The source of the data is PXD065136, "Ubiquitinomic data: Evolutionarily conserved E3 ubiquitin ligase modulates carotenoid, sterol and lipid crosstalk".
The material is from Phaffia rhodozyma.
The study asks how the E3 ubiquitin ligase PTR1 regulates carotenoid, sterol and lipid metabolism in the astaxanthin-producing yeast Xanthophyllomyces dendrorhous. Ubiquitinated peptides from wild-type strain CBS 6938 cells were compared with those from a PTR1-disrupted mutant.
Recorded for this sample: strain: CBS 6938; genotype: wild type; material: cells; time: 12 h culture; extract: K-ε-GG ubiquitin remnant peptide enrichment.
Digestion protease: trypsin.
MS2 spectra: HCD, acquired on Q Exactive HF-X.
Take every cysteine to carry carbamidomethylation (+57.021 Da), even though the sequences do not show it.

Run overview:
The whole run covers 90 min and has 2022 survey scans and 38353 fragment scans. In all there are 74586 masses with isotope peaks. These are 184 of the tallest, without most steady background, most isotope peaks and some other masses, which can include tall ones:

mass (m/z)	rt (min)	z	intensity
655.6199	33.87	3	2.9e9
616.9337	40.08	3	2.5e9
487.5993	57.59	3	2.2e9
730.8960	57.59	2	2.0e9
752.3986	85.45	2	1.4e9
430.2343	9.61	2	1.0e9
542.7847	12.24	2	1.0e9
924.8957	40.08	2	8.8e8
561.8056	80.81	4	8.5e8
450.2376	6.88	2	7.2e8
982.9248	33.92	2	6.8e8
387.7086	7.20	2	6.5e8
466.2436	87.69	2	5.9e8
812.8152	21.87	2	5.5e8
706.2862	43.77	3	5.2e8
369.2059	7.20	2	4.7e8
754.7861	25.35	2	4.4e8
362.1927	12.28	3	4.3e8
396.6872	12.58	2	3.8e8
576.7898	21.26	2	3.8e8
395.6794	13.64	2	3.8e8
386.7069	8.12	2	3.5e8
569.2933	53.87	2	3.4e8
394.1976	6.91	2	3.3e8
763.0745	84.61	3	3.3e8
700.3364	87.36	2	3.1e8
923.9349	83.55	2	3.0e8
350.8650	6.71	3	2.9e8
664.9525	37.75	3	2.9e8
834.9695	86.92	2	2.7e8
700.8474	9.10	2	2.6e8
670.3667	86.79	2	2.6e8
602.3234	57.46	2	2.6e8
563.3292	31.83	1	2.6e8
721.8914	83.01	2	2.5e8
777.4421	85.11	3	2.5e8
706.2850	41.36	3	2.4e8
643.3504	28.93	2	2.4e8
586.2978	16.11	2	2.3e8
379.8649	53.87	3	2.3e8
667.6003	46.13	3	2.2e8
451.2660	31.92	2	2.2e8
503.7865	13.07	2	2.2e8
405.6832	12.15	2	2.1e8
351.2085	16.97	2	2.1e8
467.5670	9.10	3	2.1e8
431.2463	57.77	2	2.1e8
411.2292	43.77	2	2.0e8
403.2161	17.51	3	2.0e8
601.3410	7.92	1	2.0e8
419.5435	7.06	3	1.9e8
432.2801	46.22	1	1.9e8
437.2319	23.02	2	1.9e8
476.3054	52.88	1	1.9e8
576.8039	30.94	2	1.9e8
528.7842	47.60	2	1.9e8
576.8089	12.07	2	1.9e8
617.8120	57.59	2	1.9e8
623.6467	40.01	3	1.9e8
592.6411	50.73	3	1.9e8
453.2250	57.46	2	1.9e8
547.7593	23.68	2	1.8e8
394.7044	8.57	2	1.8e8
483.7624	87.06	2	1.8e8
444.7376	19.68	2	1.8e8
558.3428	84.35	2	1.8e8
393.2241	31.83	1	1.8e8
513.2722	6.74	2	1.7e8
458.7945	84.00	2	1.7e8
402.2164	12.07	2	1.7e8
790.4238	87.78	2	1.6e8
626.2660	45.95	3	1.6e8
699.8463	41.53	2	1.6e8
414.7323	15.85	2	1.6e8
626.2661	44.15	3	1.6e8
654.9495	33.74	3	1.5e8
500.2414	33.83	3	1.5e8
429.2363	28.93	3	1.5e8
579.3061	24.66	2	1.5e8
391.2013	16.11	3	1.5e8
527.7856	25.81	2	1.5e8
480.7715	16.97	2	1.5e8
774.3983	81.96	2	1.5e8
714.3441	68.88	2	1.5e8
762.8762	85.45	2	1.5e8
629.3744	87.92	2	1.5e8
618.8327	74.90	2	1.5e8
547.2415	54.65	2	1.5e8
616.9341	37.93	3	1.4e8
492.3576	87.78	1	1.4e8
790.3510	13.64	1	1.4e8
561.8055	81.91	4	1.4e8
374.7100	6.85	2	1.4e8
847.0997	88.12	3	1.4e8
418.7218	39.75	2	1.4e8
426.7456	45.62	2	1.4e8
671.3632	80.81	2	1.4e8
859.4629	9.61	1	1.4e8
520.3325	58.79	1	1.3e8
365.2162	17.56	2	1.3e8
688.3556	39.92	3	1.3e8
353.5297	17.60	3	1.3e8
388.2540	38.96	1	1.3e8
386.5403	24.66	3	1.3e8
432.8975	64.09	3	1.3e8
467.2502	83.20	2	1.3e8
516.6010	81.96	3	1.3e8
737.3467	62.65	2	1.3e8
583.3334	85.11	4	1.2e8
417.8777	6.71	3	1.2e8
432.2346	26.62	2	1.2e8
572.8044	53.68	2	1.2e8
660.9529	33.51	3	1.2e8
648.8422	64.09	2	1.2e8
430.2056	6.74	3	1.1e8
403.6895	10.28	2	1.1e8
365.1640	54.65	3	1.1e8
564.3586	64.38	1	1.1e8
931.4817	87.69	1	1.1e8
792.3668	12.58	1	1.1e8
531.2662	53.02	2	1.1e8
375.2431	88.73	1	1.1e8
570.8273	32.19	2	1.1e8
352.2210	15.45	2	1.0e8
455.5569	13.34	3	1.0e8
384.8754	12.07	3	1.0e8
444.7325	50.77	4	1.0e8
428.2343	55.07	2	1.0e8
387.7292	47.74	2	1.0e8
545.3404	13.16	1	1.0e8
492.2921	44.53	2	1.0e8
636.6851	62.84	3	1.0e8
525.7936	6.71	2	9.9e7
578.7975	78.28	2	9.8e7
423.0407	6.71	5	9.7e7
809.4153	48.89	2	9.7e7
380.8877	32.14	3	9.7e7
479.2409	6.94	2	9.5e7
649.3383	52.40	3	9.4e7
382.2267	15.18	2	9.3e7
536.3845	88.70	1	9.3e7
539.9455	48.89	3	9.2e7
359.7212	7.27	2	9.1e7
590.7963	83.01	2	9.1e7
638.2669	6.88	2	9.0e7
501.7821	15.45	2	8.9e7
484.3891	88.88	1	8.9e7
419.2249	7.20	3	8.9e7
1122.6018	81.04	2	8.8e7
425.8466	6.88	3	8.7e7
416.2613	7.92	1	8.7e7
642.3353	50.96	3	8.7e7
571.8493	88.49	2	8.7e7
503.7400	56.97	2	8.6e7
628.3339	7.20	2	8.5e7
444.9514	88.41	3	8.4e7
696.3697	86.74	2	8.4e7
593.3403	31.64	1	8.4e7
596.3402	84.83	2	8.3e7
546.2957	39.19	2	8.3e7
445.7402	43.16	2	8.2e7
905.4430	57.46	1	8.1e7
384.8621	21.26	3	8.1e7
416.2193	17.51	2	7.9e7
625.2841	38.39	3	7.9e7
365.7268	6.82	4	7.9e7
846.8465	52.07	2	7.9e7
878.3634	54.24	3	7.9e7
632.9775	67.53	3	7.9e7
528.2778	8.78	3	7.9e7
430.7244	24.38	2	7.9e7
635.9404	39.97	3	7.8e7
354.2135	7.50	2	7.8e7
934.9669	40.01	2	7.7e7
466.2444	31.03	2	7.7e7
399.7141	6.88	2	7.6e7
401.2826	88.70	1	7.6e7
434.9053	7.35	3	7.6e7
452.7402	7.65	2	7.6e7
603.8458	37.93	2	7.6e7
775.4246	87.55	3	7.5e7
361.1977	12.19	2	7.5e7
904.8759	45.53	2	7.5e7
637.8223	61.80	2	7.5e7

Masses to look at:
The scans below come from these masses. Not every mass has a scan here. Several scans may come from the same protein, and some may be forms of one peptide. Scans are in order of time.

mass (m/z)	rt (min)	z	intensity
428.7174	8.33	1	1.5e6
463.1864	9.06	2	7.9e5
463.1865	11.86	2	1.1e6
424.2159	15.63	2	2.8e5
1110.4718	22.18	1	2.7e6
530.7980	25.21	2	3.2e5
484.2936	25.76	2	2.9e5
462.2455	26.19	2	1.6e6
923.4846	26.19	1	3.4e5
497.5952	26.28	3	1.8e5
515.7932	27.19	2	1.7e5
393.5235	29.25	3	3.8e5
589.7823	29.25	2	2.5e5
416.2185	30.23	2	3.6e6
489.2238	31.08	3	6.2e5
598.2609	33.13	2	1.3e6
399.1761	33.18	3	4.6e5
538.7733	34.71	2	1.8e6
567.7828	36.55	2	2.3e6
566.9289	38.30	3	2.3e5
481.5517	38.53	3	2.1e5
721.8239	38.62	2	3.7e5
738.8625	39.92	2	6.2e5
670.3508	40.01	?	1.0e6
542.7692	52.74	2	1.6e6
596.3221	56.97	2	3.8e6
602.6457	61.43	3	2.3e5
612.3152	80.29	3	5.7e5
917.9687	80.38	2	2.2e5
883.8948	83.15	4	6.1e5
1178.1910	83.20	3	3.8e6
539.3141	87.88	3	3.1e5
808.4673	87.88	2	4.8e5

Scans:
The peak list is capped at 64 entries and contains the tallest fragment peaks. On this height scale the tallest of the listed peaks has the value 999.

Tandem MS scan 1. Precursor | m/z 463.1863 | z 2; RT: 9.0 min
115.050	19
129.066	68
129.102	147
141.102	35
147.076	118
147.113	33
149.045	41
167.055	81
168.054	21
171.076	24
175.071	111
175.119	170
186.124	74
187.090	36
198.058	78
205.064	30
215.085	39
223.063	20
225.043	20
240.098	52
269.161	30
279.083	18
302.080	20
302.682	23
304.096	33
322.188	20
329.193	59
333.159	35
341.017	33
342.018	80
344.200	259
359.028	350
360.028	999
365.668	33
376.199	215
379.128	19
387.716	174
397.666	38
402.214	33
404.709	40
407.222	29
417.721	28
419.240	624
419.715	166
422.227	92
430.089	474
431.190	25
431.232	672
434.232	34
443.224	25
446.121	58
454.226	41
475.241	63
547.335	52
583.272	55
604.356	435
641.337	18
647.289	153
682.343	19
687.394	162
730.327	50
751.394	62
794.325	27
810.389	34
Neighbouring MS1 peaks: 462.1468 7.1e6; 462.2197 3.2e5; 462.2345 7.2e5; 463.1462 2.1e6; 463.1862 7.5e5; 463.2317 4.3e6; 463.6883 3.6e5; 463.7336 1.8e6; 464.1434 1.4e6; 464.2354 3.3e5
Peptide matches:
1. MM[+15.9949]GDYHR | good
From: 14-3-3 protein (A0A0F7STT2, Phaffia rhodozyma)
Fragment ions: y(1) (175.119), b(2)-64 (215.085), b(2) (279.083), y(6)-64^2 (365.668), y(6)^2 (397.666), parent-64^2 (431.190), y(3) (475.241), y(5) (647.289), y(6)-64 (730.327), y(6) (794.325)
Likely co-fragmented peptide: SSM[+15.9949]GKPFR [z=2] - b(2) (175.071), y(2) (322.188), b(4) (379.128), y(3) (419.240), y(4) (547.335), y(5) (604.356), y(6) (751.394)

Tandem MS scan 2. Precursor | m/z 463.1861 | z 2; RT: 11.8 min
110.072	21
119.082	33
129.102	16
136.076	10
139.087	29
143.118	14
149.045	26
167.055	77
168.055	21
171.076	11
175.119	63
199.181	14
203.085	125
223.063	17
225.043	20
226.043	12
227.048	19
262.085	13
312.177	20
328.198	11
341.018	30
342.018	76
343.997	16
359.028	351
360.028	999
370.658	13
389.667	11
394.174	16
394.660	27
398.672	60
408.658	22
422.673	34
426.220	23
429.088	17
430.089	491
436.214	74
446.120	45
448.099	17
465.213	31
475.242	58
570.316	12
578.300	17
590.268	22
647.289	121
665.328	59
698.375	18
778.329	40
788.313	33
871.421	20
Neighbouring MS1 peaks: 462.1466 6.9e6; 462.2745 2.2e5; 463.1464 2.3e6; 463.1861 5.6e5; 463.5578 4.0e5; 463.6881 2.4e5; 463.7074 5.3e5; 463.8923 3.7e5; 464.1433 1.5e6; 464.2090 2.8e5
Same precursor as scan 1, but 3 min later. A modification may sit on another residue here, which would move the fragments between the two sites. The peaks in common include scan 1's y(1), y(3) and y(5).
Peptide matches:
1. M[+15.9949]MGDYHR | good
From: 14-3-3 protein (A0A0F7STT2, Phaffia rhodozyma)
Fragment ions: immonium H (110.072), immonium Y (136.076), y(1) (175.119), y(2) (312.177), y(6)^2 (389.667), y(3) (475.242), y(4) (590.268), y(5) (647.289), y(6) (778.329)
Likely co-fragmented peptide: TCSLACSK [z=2] - b(2) (262.085), y(3) (394.174), y(4) (465.213), y(5) (578.300), y(6) (665.328)

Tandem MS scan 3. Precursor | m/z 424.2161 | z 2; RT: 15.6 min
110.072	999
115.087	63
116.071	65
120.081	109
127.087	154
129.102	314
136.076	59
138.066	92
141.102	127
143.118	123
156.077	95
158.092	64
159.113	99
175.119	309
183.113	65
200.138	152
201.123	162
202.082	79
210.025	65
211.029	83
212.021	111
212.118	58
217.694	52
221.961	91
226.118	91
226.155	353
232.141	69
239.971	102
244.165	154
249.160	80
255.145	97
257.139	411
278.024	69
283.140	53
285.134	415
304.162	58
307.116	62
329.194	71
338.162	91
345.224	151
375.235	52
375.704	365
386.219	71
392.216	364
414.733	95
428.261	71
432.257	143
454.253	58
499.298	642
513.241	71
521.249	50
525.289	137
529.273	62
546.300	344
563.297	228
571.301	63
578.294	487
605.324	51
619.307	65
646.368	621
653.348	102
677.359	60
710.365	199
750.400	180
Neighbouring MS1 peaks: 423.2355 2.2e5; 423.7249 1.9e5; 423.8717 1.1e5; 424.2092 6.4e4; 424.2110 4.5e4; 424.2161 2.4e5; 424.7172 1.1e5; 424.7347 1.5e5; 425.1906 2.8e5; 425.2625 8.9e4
Peptide matches:
1. HFAVAM[+15.9949]R | good
From: Ribosomal protein S21 (A0A0F7SNP2, Phaffia rhodozyma)
Fragment ions: immonium H (110.072), immonium F (120.081), y(1)-17 (158.092), y(1) (175.119), a(2) (257.139), b(2) (285.134), y(3)-64 (329.194), b(3)-18 (338.162), parent-64^2 (392.216), y(4)-64 (428.261), y(5)-64 (499.298), y(5) (563.297), y(6)-64 (646.368), y(6) (710.365)

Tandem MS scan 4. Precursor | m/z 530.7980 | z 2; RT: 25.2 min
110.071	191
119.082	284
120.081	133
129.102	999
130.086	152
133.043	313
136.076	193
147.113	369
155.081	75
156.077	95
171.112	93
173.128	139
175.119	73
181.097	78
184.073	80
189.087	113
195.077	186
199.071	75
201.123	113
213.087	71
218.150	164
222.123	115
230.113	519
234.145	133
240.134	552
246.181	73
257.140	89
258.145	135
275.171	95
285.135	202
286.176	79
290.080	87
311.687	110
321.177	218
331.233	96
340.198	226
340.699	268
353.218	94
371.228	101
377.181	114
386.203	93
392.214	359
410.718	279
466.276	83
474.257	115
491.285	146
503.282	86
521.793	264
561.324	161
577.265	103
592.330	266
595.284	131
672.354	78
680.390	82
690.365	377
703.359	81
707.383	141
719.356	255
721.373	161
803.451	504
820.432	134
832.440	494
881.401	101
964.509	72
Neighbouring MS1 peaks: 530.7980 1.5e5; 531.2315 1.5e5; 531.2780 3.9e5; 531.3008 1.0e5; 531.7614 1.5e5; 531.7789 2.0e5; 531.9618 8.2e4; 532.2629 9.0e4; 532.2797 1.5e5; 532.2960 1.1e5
Peptide matches:
1. EKIETELAK | firm
From: a variant or close relative of 14-3-3 protein (A0A0F7STT2, Phaffia rhodozyma)
Fragment ions: y(1)-18 (129.102), y(1)-17 (130.086), y(1) (147.113), y(2)-17 (201.123), y(2) (218.150), b(2)-18 (240.134), b(2) (258.145), y(3) (331.233), b(3)-18 (353.218), b(3) (371.228), y(8)^2 (466.276), parent-18^2 (521.793), y(5) (561.324), y(6)-18 (672.354), y(6) (690.365), y(7) (803.451)

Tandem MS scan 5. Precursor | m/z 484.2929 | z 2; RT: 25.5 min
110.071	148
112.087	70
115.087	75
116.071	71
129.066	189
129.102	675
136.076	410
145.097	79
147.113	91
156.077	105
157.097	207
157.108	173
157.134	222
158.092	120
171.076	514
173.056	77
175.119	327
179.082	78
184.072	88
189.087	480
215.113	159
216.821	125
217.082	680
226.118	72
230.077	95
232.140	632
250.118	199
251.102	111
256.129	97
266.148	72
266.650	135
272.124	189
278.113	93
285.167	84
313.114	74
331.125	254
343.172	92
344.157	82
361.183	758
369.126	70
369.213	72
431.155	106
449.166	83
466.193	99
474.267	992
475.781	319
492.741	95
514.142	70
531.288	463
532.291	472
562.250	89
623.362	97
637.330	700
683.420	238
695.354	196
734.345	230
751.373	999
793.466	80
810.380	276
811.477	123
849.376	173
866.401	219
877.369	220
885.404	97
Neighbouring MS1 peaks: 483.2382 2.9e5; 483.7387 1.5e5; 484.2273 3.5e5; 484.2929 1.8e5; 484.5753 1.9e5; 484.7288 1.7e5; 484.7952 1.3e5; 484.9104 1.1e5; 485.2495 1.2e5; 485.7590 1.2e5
Peptide matches:
1. RQPGIAIGR | good
From: Phf5-like protein (A0A0F7SSC1, Phaffia rhodozyma)
Fragment ions: immonium R-17 (112.087), y(1)-18 (157.108), y(1)-17 (158.092), y(1) (175.119), y(2)-17 (215.113), y(2) (232.140), b(2) (285.167), parent-17^2 (475.781), b(6) (623.362), y(7) (683.420), b(8) (793.466), y(8) (811.477)
Likely co-fragmented peptide: TDNYIEGR [z=2] - b(2) (217.082), b(3) (331.125), y(3) (361.183), y(4) (474.267), y(5) (637.330), y(6) (751.373), y(7) (866.401)

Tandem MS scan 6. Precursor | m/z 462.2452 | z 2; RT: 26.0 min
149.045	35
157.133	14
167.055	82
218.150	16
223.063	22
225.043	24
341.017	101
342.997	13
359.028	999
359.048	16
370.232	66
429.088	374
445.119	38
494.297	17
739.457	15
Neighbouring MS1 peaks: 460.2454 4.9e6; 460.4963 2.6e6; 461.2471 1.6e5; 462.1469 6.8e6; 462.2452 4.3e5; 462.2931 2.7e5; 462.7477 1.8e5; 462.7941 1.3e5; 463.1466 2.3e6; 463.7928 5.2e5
Peptide matches:
1. ESNVYLAK | good
From: 14-3-3 protein (A0A0F7STT2, Phaffia rhodozyma)
Fragment ions: y(2) (218.150), y(4) (494.297)

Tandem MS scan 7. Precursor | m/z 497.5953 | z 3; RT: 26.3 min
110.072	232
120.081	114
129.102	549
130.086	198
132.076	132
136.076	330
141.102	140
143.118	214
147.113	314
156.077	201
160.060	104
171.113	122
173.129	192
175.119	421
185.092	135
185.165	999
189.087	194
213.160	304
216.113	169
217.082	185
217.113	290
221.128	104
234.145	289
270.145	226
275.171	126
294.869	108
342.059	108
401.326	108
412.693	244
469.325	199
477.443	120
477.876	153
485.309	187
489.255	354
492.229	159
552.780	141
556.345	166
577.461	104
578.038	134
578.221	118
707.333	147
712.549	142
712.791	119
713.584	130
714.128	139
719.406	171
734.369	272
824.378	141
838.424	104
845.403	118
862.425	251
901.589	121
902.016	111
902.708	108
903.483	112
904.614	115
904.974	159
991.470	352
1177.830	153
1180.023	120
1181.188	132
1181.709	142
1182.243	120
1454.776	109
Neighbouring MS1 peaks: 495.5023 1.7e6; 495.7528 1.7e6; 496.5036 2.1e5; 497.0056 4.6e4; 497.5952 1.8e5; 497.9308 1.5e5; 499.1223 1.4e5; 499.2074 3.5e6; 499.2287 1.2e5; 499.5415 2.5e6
Peptide matches:
1. IVSSIEQK[+114.0429]EESK | firm
From: 14-3-3 protein (A0A0F7STT2, Phaffia rhodozyma)
Fragment ions: y(1)-18 (129.102), y(1)-17 (130.086), y(1) (147.113), a(2) (185.165), b(2) (213.160), y(2) (234.145), y(4) (492.229), y(8)^2 (552.780), y(5) (734.369), y(6)-17 (845.403), y(6) (862.425), y(7) (991.470)

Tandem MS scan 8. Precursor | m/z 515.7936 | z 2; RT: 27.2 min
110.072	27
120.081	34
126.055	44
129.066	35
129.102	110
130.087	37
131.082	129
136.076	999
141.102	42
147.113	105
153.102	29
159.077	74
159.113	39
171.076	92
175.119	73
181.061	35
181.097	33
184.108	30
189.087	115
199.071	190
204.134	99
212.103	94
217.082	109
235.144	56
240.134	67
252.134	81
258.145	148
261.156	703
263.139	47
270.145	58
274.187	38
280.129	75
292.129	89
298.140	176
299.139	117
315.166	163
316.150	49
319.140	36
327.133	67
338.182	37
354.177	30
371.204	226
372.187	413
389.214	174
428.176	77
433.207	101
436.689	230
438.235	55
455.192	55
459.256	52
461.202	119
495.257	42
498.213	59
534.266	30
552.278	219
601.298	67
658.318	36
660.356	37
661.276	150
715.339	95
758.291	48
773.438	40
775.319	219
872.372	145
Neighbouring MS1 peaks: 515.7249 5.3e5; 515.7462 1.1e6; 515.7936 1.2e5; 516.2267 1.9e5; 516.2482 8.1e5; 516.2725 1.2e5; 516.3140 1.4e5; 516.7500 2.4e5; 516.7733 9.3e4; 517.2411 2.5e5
Peptide matches:
1. EKIEAELAK | good
From: 14-3-3 protein (A0A0F7STT2, Phaffia rhodozyma)
Fragment ions: y(1)-18 (129.102), y(1)-17 (130.087), y(1) (147.113), b(2)-18 (240.134), b(2) (258.145), y(6) (660.356), y(7) (773.438)

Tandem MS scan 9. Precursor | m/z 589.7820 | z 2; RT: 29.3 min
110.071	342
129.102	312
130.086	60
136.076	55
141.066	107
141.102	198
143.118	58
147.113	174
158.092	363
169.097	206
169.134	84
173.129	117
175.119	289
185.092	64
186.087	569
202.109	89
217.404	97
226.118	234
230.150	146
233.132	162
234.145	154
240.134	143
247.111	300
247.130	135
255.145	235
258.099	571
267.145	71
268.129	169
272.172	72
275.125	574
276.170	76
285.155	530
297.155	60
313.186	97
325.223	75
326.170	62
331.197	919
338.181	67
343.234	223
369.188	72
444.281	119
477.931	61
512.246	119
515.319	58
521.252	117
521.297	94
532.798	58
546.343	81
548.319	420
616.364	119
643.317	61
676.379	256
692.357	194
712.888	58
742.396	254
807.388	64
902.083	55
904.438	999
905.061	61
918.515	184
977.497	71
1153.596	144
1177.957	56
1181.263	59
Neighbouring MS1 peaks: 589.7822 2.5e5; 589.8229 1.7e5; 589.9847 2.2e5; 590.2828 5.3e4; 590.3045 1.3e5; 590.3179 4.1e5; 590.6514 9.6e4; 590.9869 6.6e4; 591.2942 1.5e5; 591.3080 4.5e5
Peptide matches:
1. HHPDLIMCR | firm
From: Phf5-like protein (A0A0F7SSC1, Phaffia rhodozyma)
Fragment ions: immonium H (110.071), y(1)-17 (158.092), y(1) (175.119), a(2) (247.130), b(2) (275.125), PDL internal (326.170), y(8)-18^2 (512.246), y(8)^2 (521.252), y(5) (692.357), y(6) (807.388), y(7) (904.438)

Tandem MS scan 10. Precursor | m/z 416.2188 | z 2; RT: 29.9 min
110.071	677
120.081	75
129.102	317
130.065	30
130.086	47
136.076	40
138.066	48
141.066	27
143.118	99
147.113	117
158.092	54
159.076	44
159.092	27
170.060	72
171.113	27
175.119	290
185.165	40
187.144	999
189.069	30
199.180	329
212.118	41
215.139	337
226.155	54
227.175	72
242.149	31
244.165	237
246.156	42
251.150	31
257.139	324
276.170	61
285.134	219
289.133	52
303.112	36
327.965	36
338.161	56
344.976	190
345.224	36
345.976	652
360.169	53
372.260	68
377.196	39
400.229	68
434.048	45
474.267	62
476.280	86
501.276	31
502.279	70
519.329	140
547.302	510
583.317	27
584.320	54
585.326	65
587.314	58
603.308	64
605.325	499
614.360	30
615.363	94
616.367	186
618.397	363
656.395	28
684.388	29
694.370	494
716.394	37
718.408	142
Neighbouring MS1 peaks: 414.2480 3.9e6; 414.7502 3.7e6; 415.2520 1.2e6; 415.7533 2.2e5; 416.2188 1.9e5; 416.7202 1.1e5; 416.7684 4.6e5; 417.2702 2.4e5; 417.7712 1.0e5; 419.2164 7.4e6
Against scan 3, the neutral mass is about 15.99 Da lighter. Shared peaks include that scan's b(2) and y(1). Moved by the same mass: scan 3's y(5) to 547.302, y(6) to 694.370.
Peptide matches:
1. HFAVAMR | good
From: Ribosomal protein S21 (A0A0F7SNP2, Phaffia rhodozyma)
Fragment ions: immonium H (110.071), immonium F (120.081), y(1)-17 (158.092), y(1) (175.119), AVA internal (242.149), a(2) (257.139), b(2) (285.134), y(2)-17 (289.133), b(3)-18 (338.161), y(3)-17 (360.169), y(3) (377.196), y(5) (547.302), y(6) (694.370)

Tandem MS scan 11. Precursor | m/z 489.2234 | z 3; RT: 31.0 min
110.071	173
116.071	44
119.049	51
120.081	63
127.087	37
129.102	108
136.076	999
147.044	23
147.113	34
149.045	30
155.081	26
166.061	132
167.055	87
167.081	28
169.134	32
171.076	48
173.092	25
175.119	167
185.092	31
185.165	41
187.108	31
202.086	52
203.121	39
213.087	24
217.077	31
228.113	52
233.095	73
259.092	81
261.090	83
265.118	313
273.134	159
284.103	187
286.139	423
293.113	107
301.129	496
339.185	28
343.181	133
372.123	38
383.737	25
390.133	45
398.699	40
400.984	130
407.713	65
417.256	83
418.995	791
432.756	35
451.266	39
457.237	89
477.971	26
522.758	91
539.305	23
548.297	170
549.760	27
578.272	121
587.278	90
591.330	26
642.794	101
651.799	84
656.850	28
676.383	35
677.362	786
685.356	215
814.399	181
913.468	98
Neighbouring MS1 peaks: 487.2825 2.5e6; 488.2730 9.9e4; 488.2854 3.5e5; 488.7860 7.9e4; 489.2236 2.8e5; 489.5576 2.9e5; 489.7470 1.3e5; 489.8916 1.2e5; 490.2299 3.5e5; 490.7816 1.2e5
Peptide matches:
1. YEEMVEHMK[+114.0429]R | firm
From: a variant or close relative of 14-3-3 protein (A0A0F7STT2, Phaffia rhodozyma)
Fragment ions: immonium H (110.071), immonium Y (136.076), y(1) (175.119), EM-28 internal (233.095), EE internal (259.092), EM internal (261.090), a(2) (265.118), b(2) (293.113), y(4)^2 (343.181), EEM-18 internal (372.123), EEM internal (390.133), y(5)-18^2 (398.699), y(2) (417.256), y(6)^2 (457.237), y(7)^2 (522.758), y(3) (548.297), y(8)-18^2 (578.272), y(8)^2 (587.278), y(9)-18^2 (642.794), y(9)^2 (651.799), y(4) (685.356), y(5) (814.399), y(6) (913.468)

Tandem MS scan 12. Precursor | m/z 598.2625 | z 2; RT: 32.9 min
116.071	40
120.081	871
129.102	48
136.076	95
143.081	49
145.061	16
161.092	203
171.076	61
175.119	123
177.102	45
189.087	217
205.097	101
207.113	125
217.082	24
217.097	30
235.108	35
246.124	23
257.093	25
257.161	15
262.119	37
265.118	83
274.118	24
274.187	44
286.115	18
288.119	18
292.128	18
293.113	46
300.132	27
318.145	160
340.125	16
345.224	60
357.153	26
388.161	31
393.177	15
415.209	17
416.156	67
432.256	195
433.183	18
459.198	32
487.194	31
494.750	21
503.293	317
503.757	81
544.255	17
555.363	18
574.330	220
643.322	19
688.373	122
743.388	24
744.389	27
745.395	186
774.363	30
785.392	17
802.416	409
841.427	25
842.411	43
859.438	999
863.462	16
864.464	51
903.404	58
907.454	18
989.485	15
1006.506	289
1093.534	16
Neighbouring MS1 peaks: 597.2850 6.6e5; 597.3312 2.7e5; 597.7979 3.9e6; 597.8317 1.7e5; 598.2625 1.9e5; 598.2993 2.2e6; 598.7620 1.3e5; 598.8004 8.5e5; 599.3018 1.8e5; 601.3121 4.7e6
Relative to scan 11, this peptide measures about 270.14 Da lighter. Shared peaks include that scan's b(2). Shifted by that mass: scan 11's y(4) to 415.209 (y(3) here), y(5) to 544.255 (y(4) here), y(6) to 643.322 (y(5) here).
Peptide matches:
1. YEEMVEHMK | good
From: a variant or close relative of 14-3-3 protein (A0A0F7STT2, Phaffia rhodozyma)
Fragment ions: y(1)-18 (129.102), immonium Y (136.076), a(2) (265.118), b(2) (293.113), y(3) (415.209), y(4) (544.255), y(5) (643.322), y(6) (774.363), y(7) (903.404)
Likely co-fragmented peptide: TSFGGGNAASAVR [z=2] - y(1) (175.119), b(2) (189.087), y(2) (274.187), y(3) (345.224), b(4) (393.177), y(4) (432.256), y(5) (503.293), y(6) (574.330), y(7) (688.373), y(8) (745.395), y(9) (802.416), y(10) (859.438), y(11) (1006.506), y(12) (1093.534)

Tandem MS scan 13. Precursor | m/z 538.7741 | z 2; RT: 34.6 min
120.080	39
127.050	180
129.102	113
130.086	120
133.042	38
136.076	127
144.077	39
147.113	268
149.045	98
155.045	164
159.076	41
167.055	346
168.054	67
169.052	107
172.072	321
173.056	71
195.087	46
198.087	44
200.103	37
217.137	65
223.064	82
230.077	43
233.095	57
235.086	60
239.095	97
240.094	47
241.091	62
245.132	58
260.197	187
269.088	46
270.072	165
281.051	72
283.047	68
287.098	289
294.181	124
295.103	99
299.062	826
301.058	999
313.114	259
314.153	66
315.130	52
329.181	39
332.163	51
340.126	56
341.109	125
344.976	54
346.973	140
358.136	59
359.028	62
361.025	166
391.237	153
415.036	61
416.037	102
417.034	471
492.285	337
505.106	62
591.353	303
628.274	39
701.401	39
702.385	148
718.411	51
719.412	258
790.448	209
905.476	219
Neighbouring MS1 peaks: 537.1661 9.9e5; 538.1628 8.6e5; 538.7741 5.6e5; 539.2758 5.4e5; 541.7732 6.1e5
Peptide matches:
1. GNDAQVTMIK | firm
From: 14-3-3 protein (A0A0F7STT2, Phaffia rhodozyma)
Fragment ions: y(1)-18 (129.102), y(1)-17 (130.086), a(2) (144.077), y(1) (147.113), b(2)-17 (155.045), b(2) (172.072), y(2) (260.197), b(3)-18 (269.088), b(3)-17 (270.072), b(3) (287.098), VTM-18 internal (314.153), DAQ internal (315.130), QVT internal (329.181), VTM internal (332.163), b(4)-18 (340.126), b(4)-17 (341.109), b(4) (358.136), y(3) (391.237), y(4) (492.285), y(5) (591.353), y(6)-18 (701.401), y(6)-17 (702.385), y(6) (719.412), y(7) (790.448), y(8) (905.476)

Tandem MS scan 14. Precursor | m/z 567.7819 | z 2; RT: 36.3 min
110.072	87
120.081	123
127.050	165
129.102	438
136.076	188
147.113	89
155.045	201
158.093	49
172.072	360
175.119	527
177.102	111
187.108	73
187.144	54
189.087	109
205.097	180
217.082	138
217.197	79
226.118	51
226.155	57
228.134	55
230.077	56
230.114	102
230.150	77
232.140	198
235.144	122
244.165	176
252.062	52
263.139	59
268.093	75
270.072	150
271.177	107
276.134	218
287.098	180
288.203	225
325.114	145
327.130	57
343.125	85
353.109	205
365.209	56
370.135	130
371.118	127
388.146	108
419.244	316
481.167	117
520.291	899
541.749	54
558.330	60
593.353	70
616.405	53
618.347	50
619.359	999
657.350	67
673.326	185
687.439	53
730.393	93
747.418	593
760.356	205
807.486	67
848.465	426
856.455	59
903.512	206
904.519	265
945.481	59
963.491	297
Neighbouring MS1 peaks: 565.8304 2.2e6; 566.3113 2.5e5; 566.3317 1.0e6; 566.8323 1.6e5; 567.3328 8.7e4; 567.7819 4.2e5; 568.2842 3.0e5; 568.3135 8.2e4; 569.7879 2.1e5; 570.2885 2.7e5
Peptide matches:
1. GNDTQVTMIR | firm
From: a variant or close relative of 14-3-3 protein (A0A0F7STT2, Phaffia rhodozyma)
Fragment ions: b(2)-17 (155.045), y(1)-17 (158.093), b(2) (172.072), y(1) (175.119), DT-28 internal (189.087), DT internal (217.082), QV internal (228.134), ND internal (230.077), TQ internal (230.114), b(3)-17 (270.072), y(2)-17 (271.177), b(3) (287.098), y(2) (288.203), y(6)-18^2 (365.209), b(4)-18 (370.135), b(4)-17 (371.118), b(4) (388.146), y(3) (419.244), y(4) (520.291), y(5) (619.359), y(6)-17 (730.393), y(6) (747.418), y(7) (848.465), y(8)-18 (945.481), y(8) (963.491)

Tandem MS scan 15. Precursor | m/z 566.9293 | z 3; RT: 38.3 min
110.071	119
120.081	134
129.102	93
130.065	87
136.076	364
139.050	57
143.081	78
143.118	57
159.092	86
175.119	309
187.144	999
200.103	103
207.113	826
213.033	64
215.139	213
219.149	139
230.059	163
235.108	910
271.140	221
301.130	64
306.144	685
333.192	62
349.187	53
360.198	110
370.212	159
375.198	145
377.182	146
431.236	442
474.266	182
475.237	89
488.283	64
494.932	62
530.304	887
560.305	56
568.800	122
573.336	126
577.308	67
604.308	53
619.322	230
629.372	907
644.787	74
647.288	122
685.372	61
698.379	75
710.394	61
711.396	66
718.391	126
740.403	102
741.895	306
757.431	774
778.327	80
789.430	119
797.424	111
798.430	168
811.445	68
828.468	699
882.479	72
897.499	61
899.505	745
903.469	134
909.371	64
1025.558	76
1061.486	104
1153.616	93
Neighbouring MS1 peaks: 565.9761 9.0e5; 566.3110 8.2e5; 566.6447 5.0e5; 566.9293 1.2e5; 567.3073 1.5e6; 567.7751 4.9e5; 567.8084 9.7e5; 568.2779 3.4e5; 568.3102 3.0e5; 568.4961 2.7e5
Peptide matches:
1. VFYHK[+114.0429]MMGDYHR as its M+1 isotope | fair
From: 14-3-3 protein (A0A0F7STT2, Phaffia rhodozyma), if the peptide is right
Fragment ions: immonium H (110.071), immonium F (120.081), immonium Y (136.076), y(1) (175.119), a(2) (219.149), y(3) (475.237), y(9)^2 (644.787), y(5) (647.288), y(6) (778.327), y(7) (909.371)

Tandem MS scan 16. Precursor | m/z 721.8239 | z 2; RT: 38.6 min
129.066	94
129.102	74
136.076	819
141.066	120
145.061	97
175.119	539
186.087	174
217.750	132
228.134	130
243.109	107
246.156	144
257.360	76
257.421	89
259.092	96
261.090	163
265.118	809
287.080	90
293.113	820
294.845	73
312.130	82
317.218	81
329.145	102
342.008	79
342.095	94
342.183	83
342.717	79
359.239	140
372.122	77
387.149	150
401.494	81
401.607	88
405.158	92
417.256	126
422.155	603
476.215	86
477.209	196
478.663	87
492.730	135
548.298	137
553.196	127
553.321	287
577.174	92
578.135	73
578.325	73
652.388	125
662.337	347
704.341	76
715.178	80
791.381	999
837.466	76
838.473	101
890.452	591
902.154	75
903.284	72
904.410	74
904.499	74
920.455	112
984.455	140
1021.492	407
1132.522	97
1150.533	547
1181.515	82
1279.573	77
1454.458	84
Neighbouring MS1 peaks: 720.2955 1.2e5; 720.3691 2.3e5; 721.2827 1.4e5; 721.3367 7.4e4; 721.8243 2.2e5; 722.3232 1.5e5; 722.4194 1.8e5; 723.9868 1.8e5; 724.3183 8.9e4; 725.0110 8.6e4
Peptide matches:
1. YEEMVENMK[+114.0429]R | firm
From: 14-3-3 protein (A0A0F7STT2, Phaffia rhodozyma)
Fragment ions: immonium Y (136.076), y(1) (175.119), EE internal (259.092), EM internal (261.090), a(2) (265.118), b(2) (293.113), y(2) (417.256), b(3) (422.155), y(3) (548.298), b(4) (553.196), y(4) (662.337), y(5) (791.381), y(6) (890.452), y(7) (1021.492), y(8)-18 (1132.522), y(8) (1150.533), y(9) (1279.573)

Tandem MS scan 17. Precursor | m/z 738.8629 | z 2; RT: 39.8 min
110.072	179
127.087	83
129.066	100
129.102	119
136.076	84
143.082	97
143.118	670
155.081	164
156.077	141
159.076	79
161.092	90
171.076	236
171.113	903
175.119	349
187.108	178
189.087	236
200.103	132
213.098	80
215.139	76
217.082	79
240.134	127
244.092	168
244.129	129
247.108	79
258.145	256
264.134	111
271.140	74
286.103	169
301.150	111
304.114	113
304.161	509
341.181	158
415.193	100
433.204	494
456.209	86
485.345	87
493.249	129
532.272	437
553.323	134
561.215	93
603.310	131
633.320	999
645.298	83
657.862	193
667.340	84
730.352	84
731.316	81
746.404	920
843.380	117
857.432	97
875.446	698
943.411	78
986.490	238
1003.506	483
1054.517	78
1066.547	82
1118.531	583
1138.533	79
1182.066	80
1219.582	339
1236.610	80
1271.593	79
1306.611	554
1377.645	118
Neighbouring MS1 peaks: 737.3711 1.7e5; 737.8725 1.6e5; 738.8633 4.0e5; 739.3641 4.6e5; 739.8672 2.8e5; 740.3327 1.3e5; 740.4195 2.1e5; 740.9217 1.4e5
Peptide matches:
1. VASTDQELTVEER | firm
From: 14-3-3 protein (A0A0F7STT2, Phaffia rhodozyma)
Fragment ions: a(2) (143.118), AS internal (159.076), ST-28 internal (161.092), ST-18 internal (171.076), b(2) (171.113), y(1) (175.119), ST internal (189.087), LT internal (215.139), TD internal (217.082), b(3)-18 (240.134), DQ internal (244.092), b(3) (258.145), STD-18 internal (286.103), STD internal (304.114), y(2) (304.161), b(4)-18 (341.181), y(3)-18 (415.193), y(3) (433.204), b(5)-18 (456.209), y(8)-18^2 (493.249), y(4) (532.272), y(5) (633.320), y(11)-17^2 (645.298), parent-17^2 (730.352), b(7) (731.316), y(6) (746.404), y(7)-18 (857.432), y(7) (875.446), y(8) (1003.506), y(9) (1118.531), y(10) (1219.582), y(11) (1306.611), y(12) (1377.645)

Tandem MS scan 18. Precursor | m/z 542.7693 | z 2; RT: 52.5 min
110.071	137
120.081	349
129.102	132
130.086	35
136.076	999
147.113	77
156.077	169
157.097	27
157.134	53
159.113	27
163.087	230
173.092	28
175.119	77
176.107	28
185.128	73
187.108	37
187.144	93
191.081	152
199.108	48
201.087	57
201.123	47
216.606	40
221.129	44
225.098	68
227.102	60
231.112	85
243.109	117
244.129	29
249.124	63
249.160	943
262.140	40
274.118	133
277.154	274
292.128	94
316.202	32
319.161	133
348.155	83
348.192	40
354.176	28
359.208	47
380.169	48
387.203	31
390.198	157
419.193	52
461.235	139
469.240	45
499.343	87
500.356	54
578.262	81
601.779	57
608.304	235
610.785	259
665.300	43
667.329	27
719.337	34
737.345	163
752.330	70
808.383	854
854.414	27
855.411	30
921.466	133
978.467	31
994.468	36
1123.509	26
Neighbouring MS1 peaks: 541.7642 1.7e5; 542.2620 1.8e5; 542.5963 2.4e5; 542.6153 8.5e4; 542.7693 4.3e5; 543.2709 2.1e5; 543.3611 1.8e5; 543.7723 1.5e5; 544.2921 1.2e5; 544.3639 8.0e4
Peptide matches:
1. YLAEFAAGDK | firm
From: a variant or close relative of 14-3-3 protein (A0A0F7STT2, Phaffia rhodozyma)
Fragment ions: immonium F (120.081), y(1)-18 (129.102), y(1)-17 (130.086), immonium Y (136.076), y(1) (147.113), LA-28 internal (157.134), AE-28 internal (173.092), LA internal (185.128), AE internal (201.087), y(2)-18 (244.129), a(2) (249.160), y(2) (262.140), b(2) (277.154), y(3) (319.161), AEF internal (348.155), b(3) (348.192), y(4) (390.198), AEFA internal (419.193), y(5) (461.235), y(6) (608.304), y(7)-18 (719.337), y(7) (737.345), y(8) (808.383), y(9) (921.466)

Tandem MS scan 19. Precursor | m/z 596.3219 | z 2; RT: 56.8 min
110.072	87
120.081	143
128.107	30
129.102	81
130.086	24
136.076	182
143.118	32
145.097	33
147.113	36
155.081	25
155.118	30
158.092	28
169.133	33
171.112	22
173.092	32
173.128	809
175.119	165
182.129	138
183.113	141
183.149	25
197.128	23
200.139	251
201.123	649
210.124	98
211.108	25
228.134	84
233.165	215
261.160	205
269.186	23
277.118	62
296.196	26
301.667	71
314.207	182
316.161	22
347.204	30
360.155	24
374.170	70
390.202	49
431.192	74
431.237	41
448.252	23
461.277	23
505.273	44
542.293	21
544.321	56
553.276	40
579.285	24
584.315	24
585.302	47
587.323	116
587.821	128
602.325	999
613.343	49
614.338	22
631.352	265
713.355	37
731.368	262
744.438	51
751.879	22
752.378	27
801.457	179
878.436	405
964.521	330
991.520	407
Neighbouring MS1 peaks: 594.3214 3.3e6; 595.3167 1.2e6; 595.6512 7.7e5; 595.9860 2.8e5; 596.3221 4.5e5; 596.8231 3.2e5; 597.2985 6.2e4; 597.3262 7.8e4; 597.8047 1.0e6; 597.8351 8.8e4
Peptide matches:
1. TVLFEPGTATR | firm
From: Ribosomal protein S21 (A0A0F7SNP2, Phaffia rhodozyma)
Fragment ions: immonium F (120.081), TA-28 internal (145.097), PG internal (155.081), y(1)-17 (158.092), TA internal (173.092), a(2) (173.128), y(1) (175.119), b(2)-18 (183.113), b(2) (201.123), LF-28 internal (233.165), LF internal (261.160), FE internal (277.118), b(3)-18 (296.196), y(6)^2 (301.667), b(3) (314.207), y(3) (347.204), FEP internal (374.170), LFE internal (390.202), FEPG internal (431.192), y(4) (448.252), b(4) (461.277), y(5) (505.273), y(6)-18 (584.315), y(6)-17 (585.302), parent-18^2 (587.323), parent-18^2 iso1 (587.821), y(6) (602.325), y(7)-18 (713.355), y(7) (731.368), y(8) (878.436), y(9) (991.520)

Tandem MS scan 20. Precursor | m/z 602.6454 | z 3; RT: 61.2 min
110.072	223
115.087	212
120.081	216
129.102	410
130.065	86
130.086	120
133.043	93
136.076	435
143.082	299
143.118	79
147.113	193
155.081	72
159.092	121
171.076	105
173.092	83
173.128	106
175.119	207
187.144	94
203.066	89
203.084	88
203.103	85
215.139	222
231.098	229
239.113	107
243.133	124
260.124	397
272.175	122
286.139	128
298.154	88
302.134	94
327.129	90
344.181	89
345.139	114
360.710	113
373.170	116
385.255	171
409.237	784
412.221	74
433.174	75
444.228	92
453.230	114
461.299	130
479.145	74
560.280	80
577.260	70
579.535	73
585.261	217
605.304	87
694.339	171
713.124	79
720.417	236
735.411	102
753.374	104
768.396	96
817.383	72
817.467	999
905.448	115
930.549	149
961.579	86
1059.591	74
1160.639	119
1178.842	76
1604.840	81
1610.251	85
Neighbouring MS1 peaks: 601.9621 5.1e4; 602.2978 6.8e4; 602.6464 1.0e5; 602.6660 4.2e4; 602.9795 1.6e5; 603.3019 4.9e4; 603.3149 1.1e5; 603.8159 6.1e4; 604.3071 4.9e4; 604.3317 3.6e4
Peptide matches:
1. AASDVAMTELPPTHPIR | firm
From: a variant or close relative of 14-3-3 protein (A0A0F7STT2, Phaffia rhodozyma)
Fragment ions: immonium H (110.072), a(2) (115.087), b(2) (143.082), y(1) (175.119), DVA internal (286.139), SDV internal (302.134), b(4)-18 (327.129), TEL internal (344.181), b(4) (345.139), y(6)^2 (360.710), ASDV internal (373.170), y(3) (385.255), y(7)^2 (409.237), AMTE internal (433.174), y(6) (720.417), y(7) (817.467), y(8) (930.549), y(9) (1059.591), y(10) (1160.639)

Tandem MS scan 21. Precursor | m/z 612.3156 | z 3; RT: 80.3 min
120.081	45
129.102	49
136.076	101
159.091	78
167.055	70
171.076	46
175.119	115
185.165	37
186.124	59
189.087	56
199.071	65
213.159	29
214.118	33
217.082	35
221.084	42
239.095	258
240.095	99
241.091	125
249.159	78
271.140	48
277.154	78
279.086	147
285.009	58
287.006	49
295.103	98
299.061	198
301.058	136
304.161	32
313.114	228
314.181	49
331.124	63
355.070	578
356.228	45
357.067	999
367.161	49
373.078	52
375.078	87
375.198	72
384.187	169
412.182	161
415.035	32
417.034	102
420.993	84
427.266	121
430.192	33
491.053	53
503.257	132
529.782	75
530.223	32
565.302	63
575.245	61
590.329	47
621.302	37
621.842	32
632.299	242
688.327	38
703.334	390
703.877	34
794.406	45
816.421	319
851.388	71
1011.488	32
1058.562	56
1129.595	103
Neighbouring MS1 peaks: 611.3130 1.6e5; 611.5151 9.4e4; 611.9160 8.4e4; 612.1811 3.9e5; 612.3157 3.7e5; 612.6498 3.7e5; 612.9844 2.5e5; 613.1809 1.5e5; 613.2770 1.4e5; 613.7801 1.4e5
Peptide matches:
1. ESNVYLAK[+114.0429]LAEQAER | firm
From: 14-3-3 protein (A0A0F7STT2, Phaffia rhodozyma)
Fragment ions: immonium Y (136.076), y(1) (175.119), a(2) (189.087), b(2)-18 (199.071), b(2) (217.082), y(2) (304.161), b(3)-18 (313.114), b(3) (331.124), y(3) (375.198), b(4)-18 (412.182), LAK[+114.0429] internal (427.266), b(4) (430.192), y(4) (503.257), y(8)^2 (529.782), y(9)^2 (565.302), b(5)-18 (575.245), YLAK[+114.0429] internal (590.329), y(10)^2 (621.842), y(5) (632.299), b(6)-18 (688.327), y(6) (703.334), y(7) (816.421), y(8) (1058.562), y(9) (1129.595)

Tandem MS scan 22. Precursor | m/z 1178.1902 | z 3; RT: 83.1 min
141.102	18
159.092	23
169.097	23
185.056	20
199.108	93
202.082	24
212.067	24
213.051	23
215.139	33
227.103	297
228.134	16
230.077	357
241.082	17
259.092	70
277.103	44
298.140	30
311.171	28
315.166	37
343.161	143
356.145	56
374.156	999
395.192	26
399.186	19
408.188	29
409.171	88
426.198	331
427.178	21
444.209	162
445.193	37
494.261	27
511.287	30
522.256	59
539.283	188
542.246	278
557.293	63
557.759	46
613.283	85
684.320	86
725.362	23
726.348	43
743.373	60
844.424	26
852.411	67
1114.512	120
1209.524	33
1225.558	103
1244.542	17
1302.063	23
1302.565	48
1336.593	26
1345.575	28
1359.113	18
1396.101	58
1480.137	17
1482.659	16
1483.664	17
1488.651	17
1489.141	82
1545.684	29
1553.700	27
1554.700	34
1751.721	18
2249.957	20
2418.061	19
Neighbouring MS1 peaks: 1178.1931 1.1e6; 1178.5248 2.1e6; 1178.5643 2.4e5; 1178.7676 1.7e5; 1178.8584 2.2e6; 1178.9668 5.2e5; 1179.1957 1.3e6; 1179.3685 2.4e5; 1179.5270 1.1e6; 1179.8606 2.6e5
Peptide matches:
1. DNLTLWTSDMQESESK[+114.0429]AEQPKEEEAPAPEE | firm
From: a variant or close relative of 14-3-3 protein (A0A0F7STT2, Phaffia rhodozyma)
Fragment ions: AP-28 internal (141.102), immonium W (159.092), AP internal (169.097), PE-28 internal (199.108), a(2) (202.082), b(2)-18 (212.067), b(2)-17 (213.051), LT internal (215.139), PE internal (227.103), NL internal (228.134), b(2) (230.077), y(2)-18 (259.092), y(2) (277.103), EAP internal (298.140), a(3) (315.166), b(3) (343.161), y(3)-18 (356.145), y(3) (374.156), PAPE internal (395.192), b(4)-18 (426.198), b(4)-17 (427.178), b(4) (444.209), y(4) (445.193), b(5)-18 (539.283), y(5) (542.246), b(5) (557.293), y(6) (613.283), PKEEEA internal (684.320), b(6)-18 (725.362), b(6)-17 (726.348), b(6) (743.373), b(7) (844.424), y(11) (1225.558), y(12)-17 (1336.593), y(25)-17^2 (1480.137), y(13) (1482.659), y(13) iso1 (1483.664), y(25)^2 (1488.651), y(14) (1553.700), y(14) iso1 (1554.700)

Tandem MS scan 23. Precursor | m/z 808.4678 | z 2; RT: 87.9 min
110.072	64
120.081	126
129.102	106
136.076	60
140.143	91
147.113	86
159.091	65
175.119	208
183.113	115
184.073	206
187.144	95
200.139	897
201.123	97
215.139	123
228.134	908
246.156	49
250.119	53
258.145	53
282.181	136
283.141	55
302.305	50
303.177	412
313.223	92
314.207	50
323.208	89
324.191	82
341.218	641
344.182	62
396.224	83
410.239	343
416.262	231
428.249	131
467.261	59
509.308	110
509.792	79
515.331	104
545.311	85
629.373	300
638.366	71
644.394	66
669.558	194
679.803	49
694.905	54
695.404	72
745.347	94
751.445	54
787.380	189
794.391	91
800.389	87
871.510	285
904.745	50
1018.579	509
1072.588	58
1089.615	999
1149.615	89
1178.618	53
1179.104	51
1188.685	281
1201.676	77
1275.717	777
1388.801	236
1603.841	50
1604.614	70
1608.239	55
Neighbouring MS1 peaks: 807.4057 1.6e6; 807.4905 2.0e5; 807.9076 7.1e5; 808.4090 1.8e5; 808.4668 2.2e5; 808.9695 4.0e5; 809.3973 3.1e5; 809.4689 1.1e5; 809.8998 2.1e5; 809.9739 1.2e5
Peptide matches:
1. NLLSVAFK[+114.0429]NVIGAR | firm
From: 14-3-3 protein (A0A0F7STT2, Phaffia rhodozyma)
Fragment ions: immonium F (120.081), y(1) (175.119), LS-18 internal (183.113), a(2) (200.139), LS internal (201.123), b(2) (228.134), y(2) (246.156), SVA internal (258.145), y(3) (303.177), a(3) (313.223), LLS internal (314.207), b(3)-18 (323.208), b(3)-17 (324.191), b(3) (341.218), b(4)-18 (410.239), y(4) (416.262), b(4) (428.249), b(5)-18 (509.308), y(8)^2 (509.792), y(5) (515.331), y(9)^2 (545.311), y(6) (629.373), y(11)^2 (638.366), y(12)^2 (694.905), y(12)^2 iso1 (695.404), y(13)^2 (751.445), y(7) (871.510), y(8) (1018.579), y(9)-17 (1072.588), y(9) (1089.615), y(10) (1188.685), y(11) (1275.717), y(12) (1388.801)

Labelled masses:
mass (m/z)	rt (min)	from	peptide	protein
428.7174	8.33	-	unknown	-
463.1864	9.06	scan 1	MM[+15.9949]GDYHR	14-3-3 protein (A0A0F7STT2)
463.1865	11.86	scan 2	M[+15.9949]MGDYHR	14-3-3 protein (A0A0F7STT2)
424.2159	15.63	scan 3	HFAVAM[+15.9949]R	Ribosomal protein S21 (A0A0F7SNP2)
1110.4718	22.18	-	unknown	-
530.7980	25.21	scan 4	EKIETELAK	a variant or close relative of 14-3-3 protein (A0A0F7STT2)
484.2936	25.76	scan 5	RQPGIAIGR	Phf5-like protein (A0A0F7SSC1)
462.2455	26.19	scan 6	ESNVYLAK	14-3-3 protein (A0A0F7STT2)
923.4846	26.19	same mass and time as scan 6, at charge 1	ESNVYLAK	14-3-3 protein (A0A0F7STT2)
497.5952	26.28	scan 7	IVSSIEQK[+114.0429]EESK	14-3-3 protein (A0A0F7STT2)
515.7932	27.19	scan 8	EKIEAELAK	14-3-3 protein (A0A0F7STT2)
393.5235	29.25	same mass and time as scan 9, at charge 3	HHPDLIMCR	Phf5-like protein (A0A0F7SSC1)
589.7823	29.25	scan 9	HHPDLIMCR	Phf5-like protein (A0A0F7SSC1)
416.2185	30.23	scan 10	HFAVAMR	Ribosomal protein S21 (A0A0F7SNP2)
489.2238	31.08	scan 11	YEEMVEHMK[+114.0429]R	a variant or close relative of 14-3-3 protein (A0A0F7STT2)
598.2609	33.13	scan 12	YEEMVEHMK	a variant or close relative of 14-3-3 protein (A0A0F7STT2)
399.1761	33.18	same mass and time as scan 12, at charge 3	YEEMVEHMK	a variant or close relative of 14-3-3 protein (A0A0F7STT2)
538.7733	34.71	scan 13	GNDAQVTMIK	14-3-3 protein (A0A0F7STT2)
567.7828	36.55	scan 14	GNDTQVTMIR	a variant or close relative of 14-3-3 protein (A0A0F7STT2)
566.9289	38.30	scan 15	VFYHK[+114.0429]MMGDYHR as its M+1 isotope (uncertain)	14-3-3 protein (A0A0F7STT2), if the peptide is right
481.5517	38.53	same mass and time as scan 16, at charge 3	YEEMVENMK[+114.0429]R	14-3-3 protein (A0A0F7STT2)
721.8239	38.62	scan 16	YEEMVENMK[+114.0429]R	14-3-3 protein (A0A0F7STT2)
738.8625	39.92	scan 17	VASTDQELTVEER	14-3-3 protein (A0A0F7STT2)
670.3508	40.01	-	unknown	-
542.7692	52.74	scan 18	YLAEFAAGDK	a variant or close relative of 14-3-3 protein (A0A0F7STT2)
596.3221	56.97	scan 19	TVLFEPGTATR	Ribosomal protein S21 (A0A0F7SNP2)
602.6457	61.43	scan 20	AASDVAMTELPPTHPIR	a variant or close relative of 14-3-3 protein (A0A0F7STT2)
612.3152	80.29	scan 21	ESNVYLAK[+114.0429]LAEQAER	14-3-3 protein (A0A0F7STT2)
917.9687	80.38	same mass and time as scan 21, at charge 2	ESNVYLAK[+114.0429]LAEQAER	14-3-3 protein (A0A0F7STT2)
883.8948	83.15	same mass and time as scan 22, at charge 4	DNLTLWTSDMQESESK[+114.0429]AEQPKEEEAPAPEE	a variant or close relative of 14-3-3 protein (A0A0F7STT2)
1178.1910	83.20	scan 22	DNLTLWTSDMQESESK[+114.0429]AEQPKEEEAPAPEE	a variant or close relative of 14-3-3 protein (A0A0F7STT2)
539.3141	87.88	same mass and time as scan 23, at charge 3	NLLSVAFK[+114.0429]NVIGAR	14-3-3 protein (A0A0F7STT2)
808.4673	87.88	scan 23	NLLSVAFK[+114.0429]NVIGAR	14-3-3 protein (A0A0F7STT2)

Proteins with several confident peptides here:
- Scans 1, 2, 4, 6, 7, 8, 11, 12, 13, 14, 16, 17, 18, 20, 21, 22 and 23: 16 peptides of 14-3-3 protein (A0A0F7STT2, Phaffia rhodozyma) or of its close relatives. Scan 15 may belong here too.
- Scans 3, 10 and 19: 2 peptides of Ribosomal protein S21 (A0A0F7SNP2, Phaffia rhodozyma). These scans cover residues 194-204 and 246-252 of its 270 residues.
- Scans 5 and 9: 2 peptides of Phf5-like protein (A0A0F7SSC1, Phaffia rhodozyma). These scans cover residues 4-21 of its 110 residues.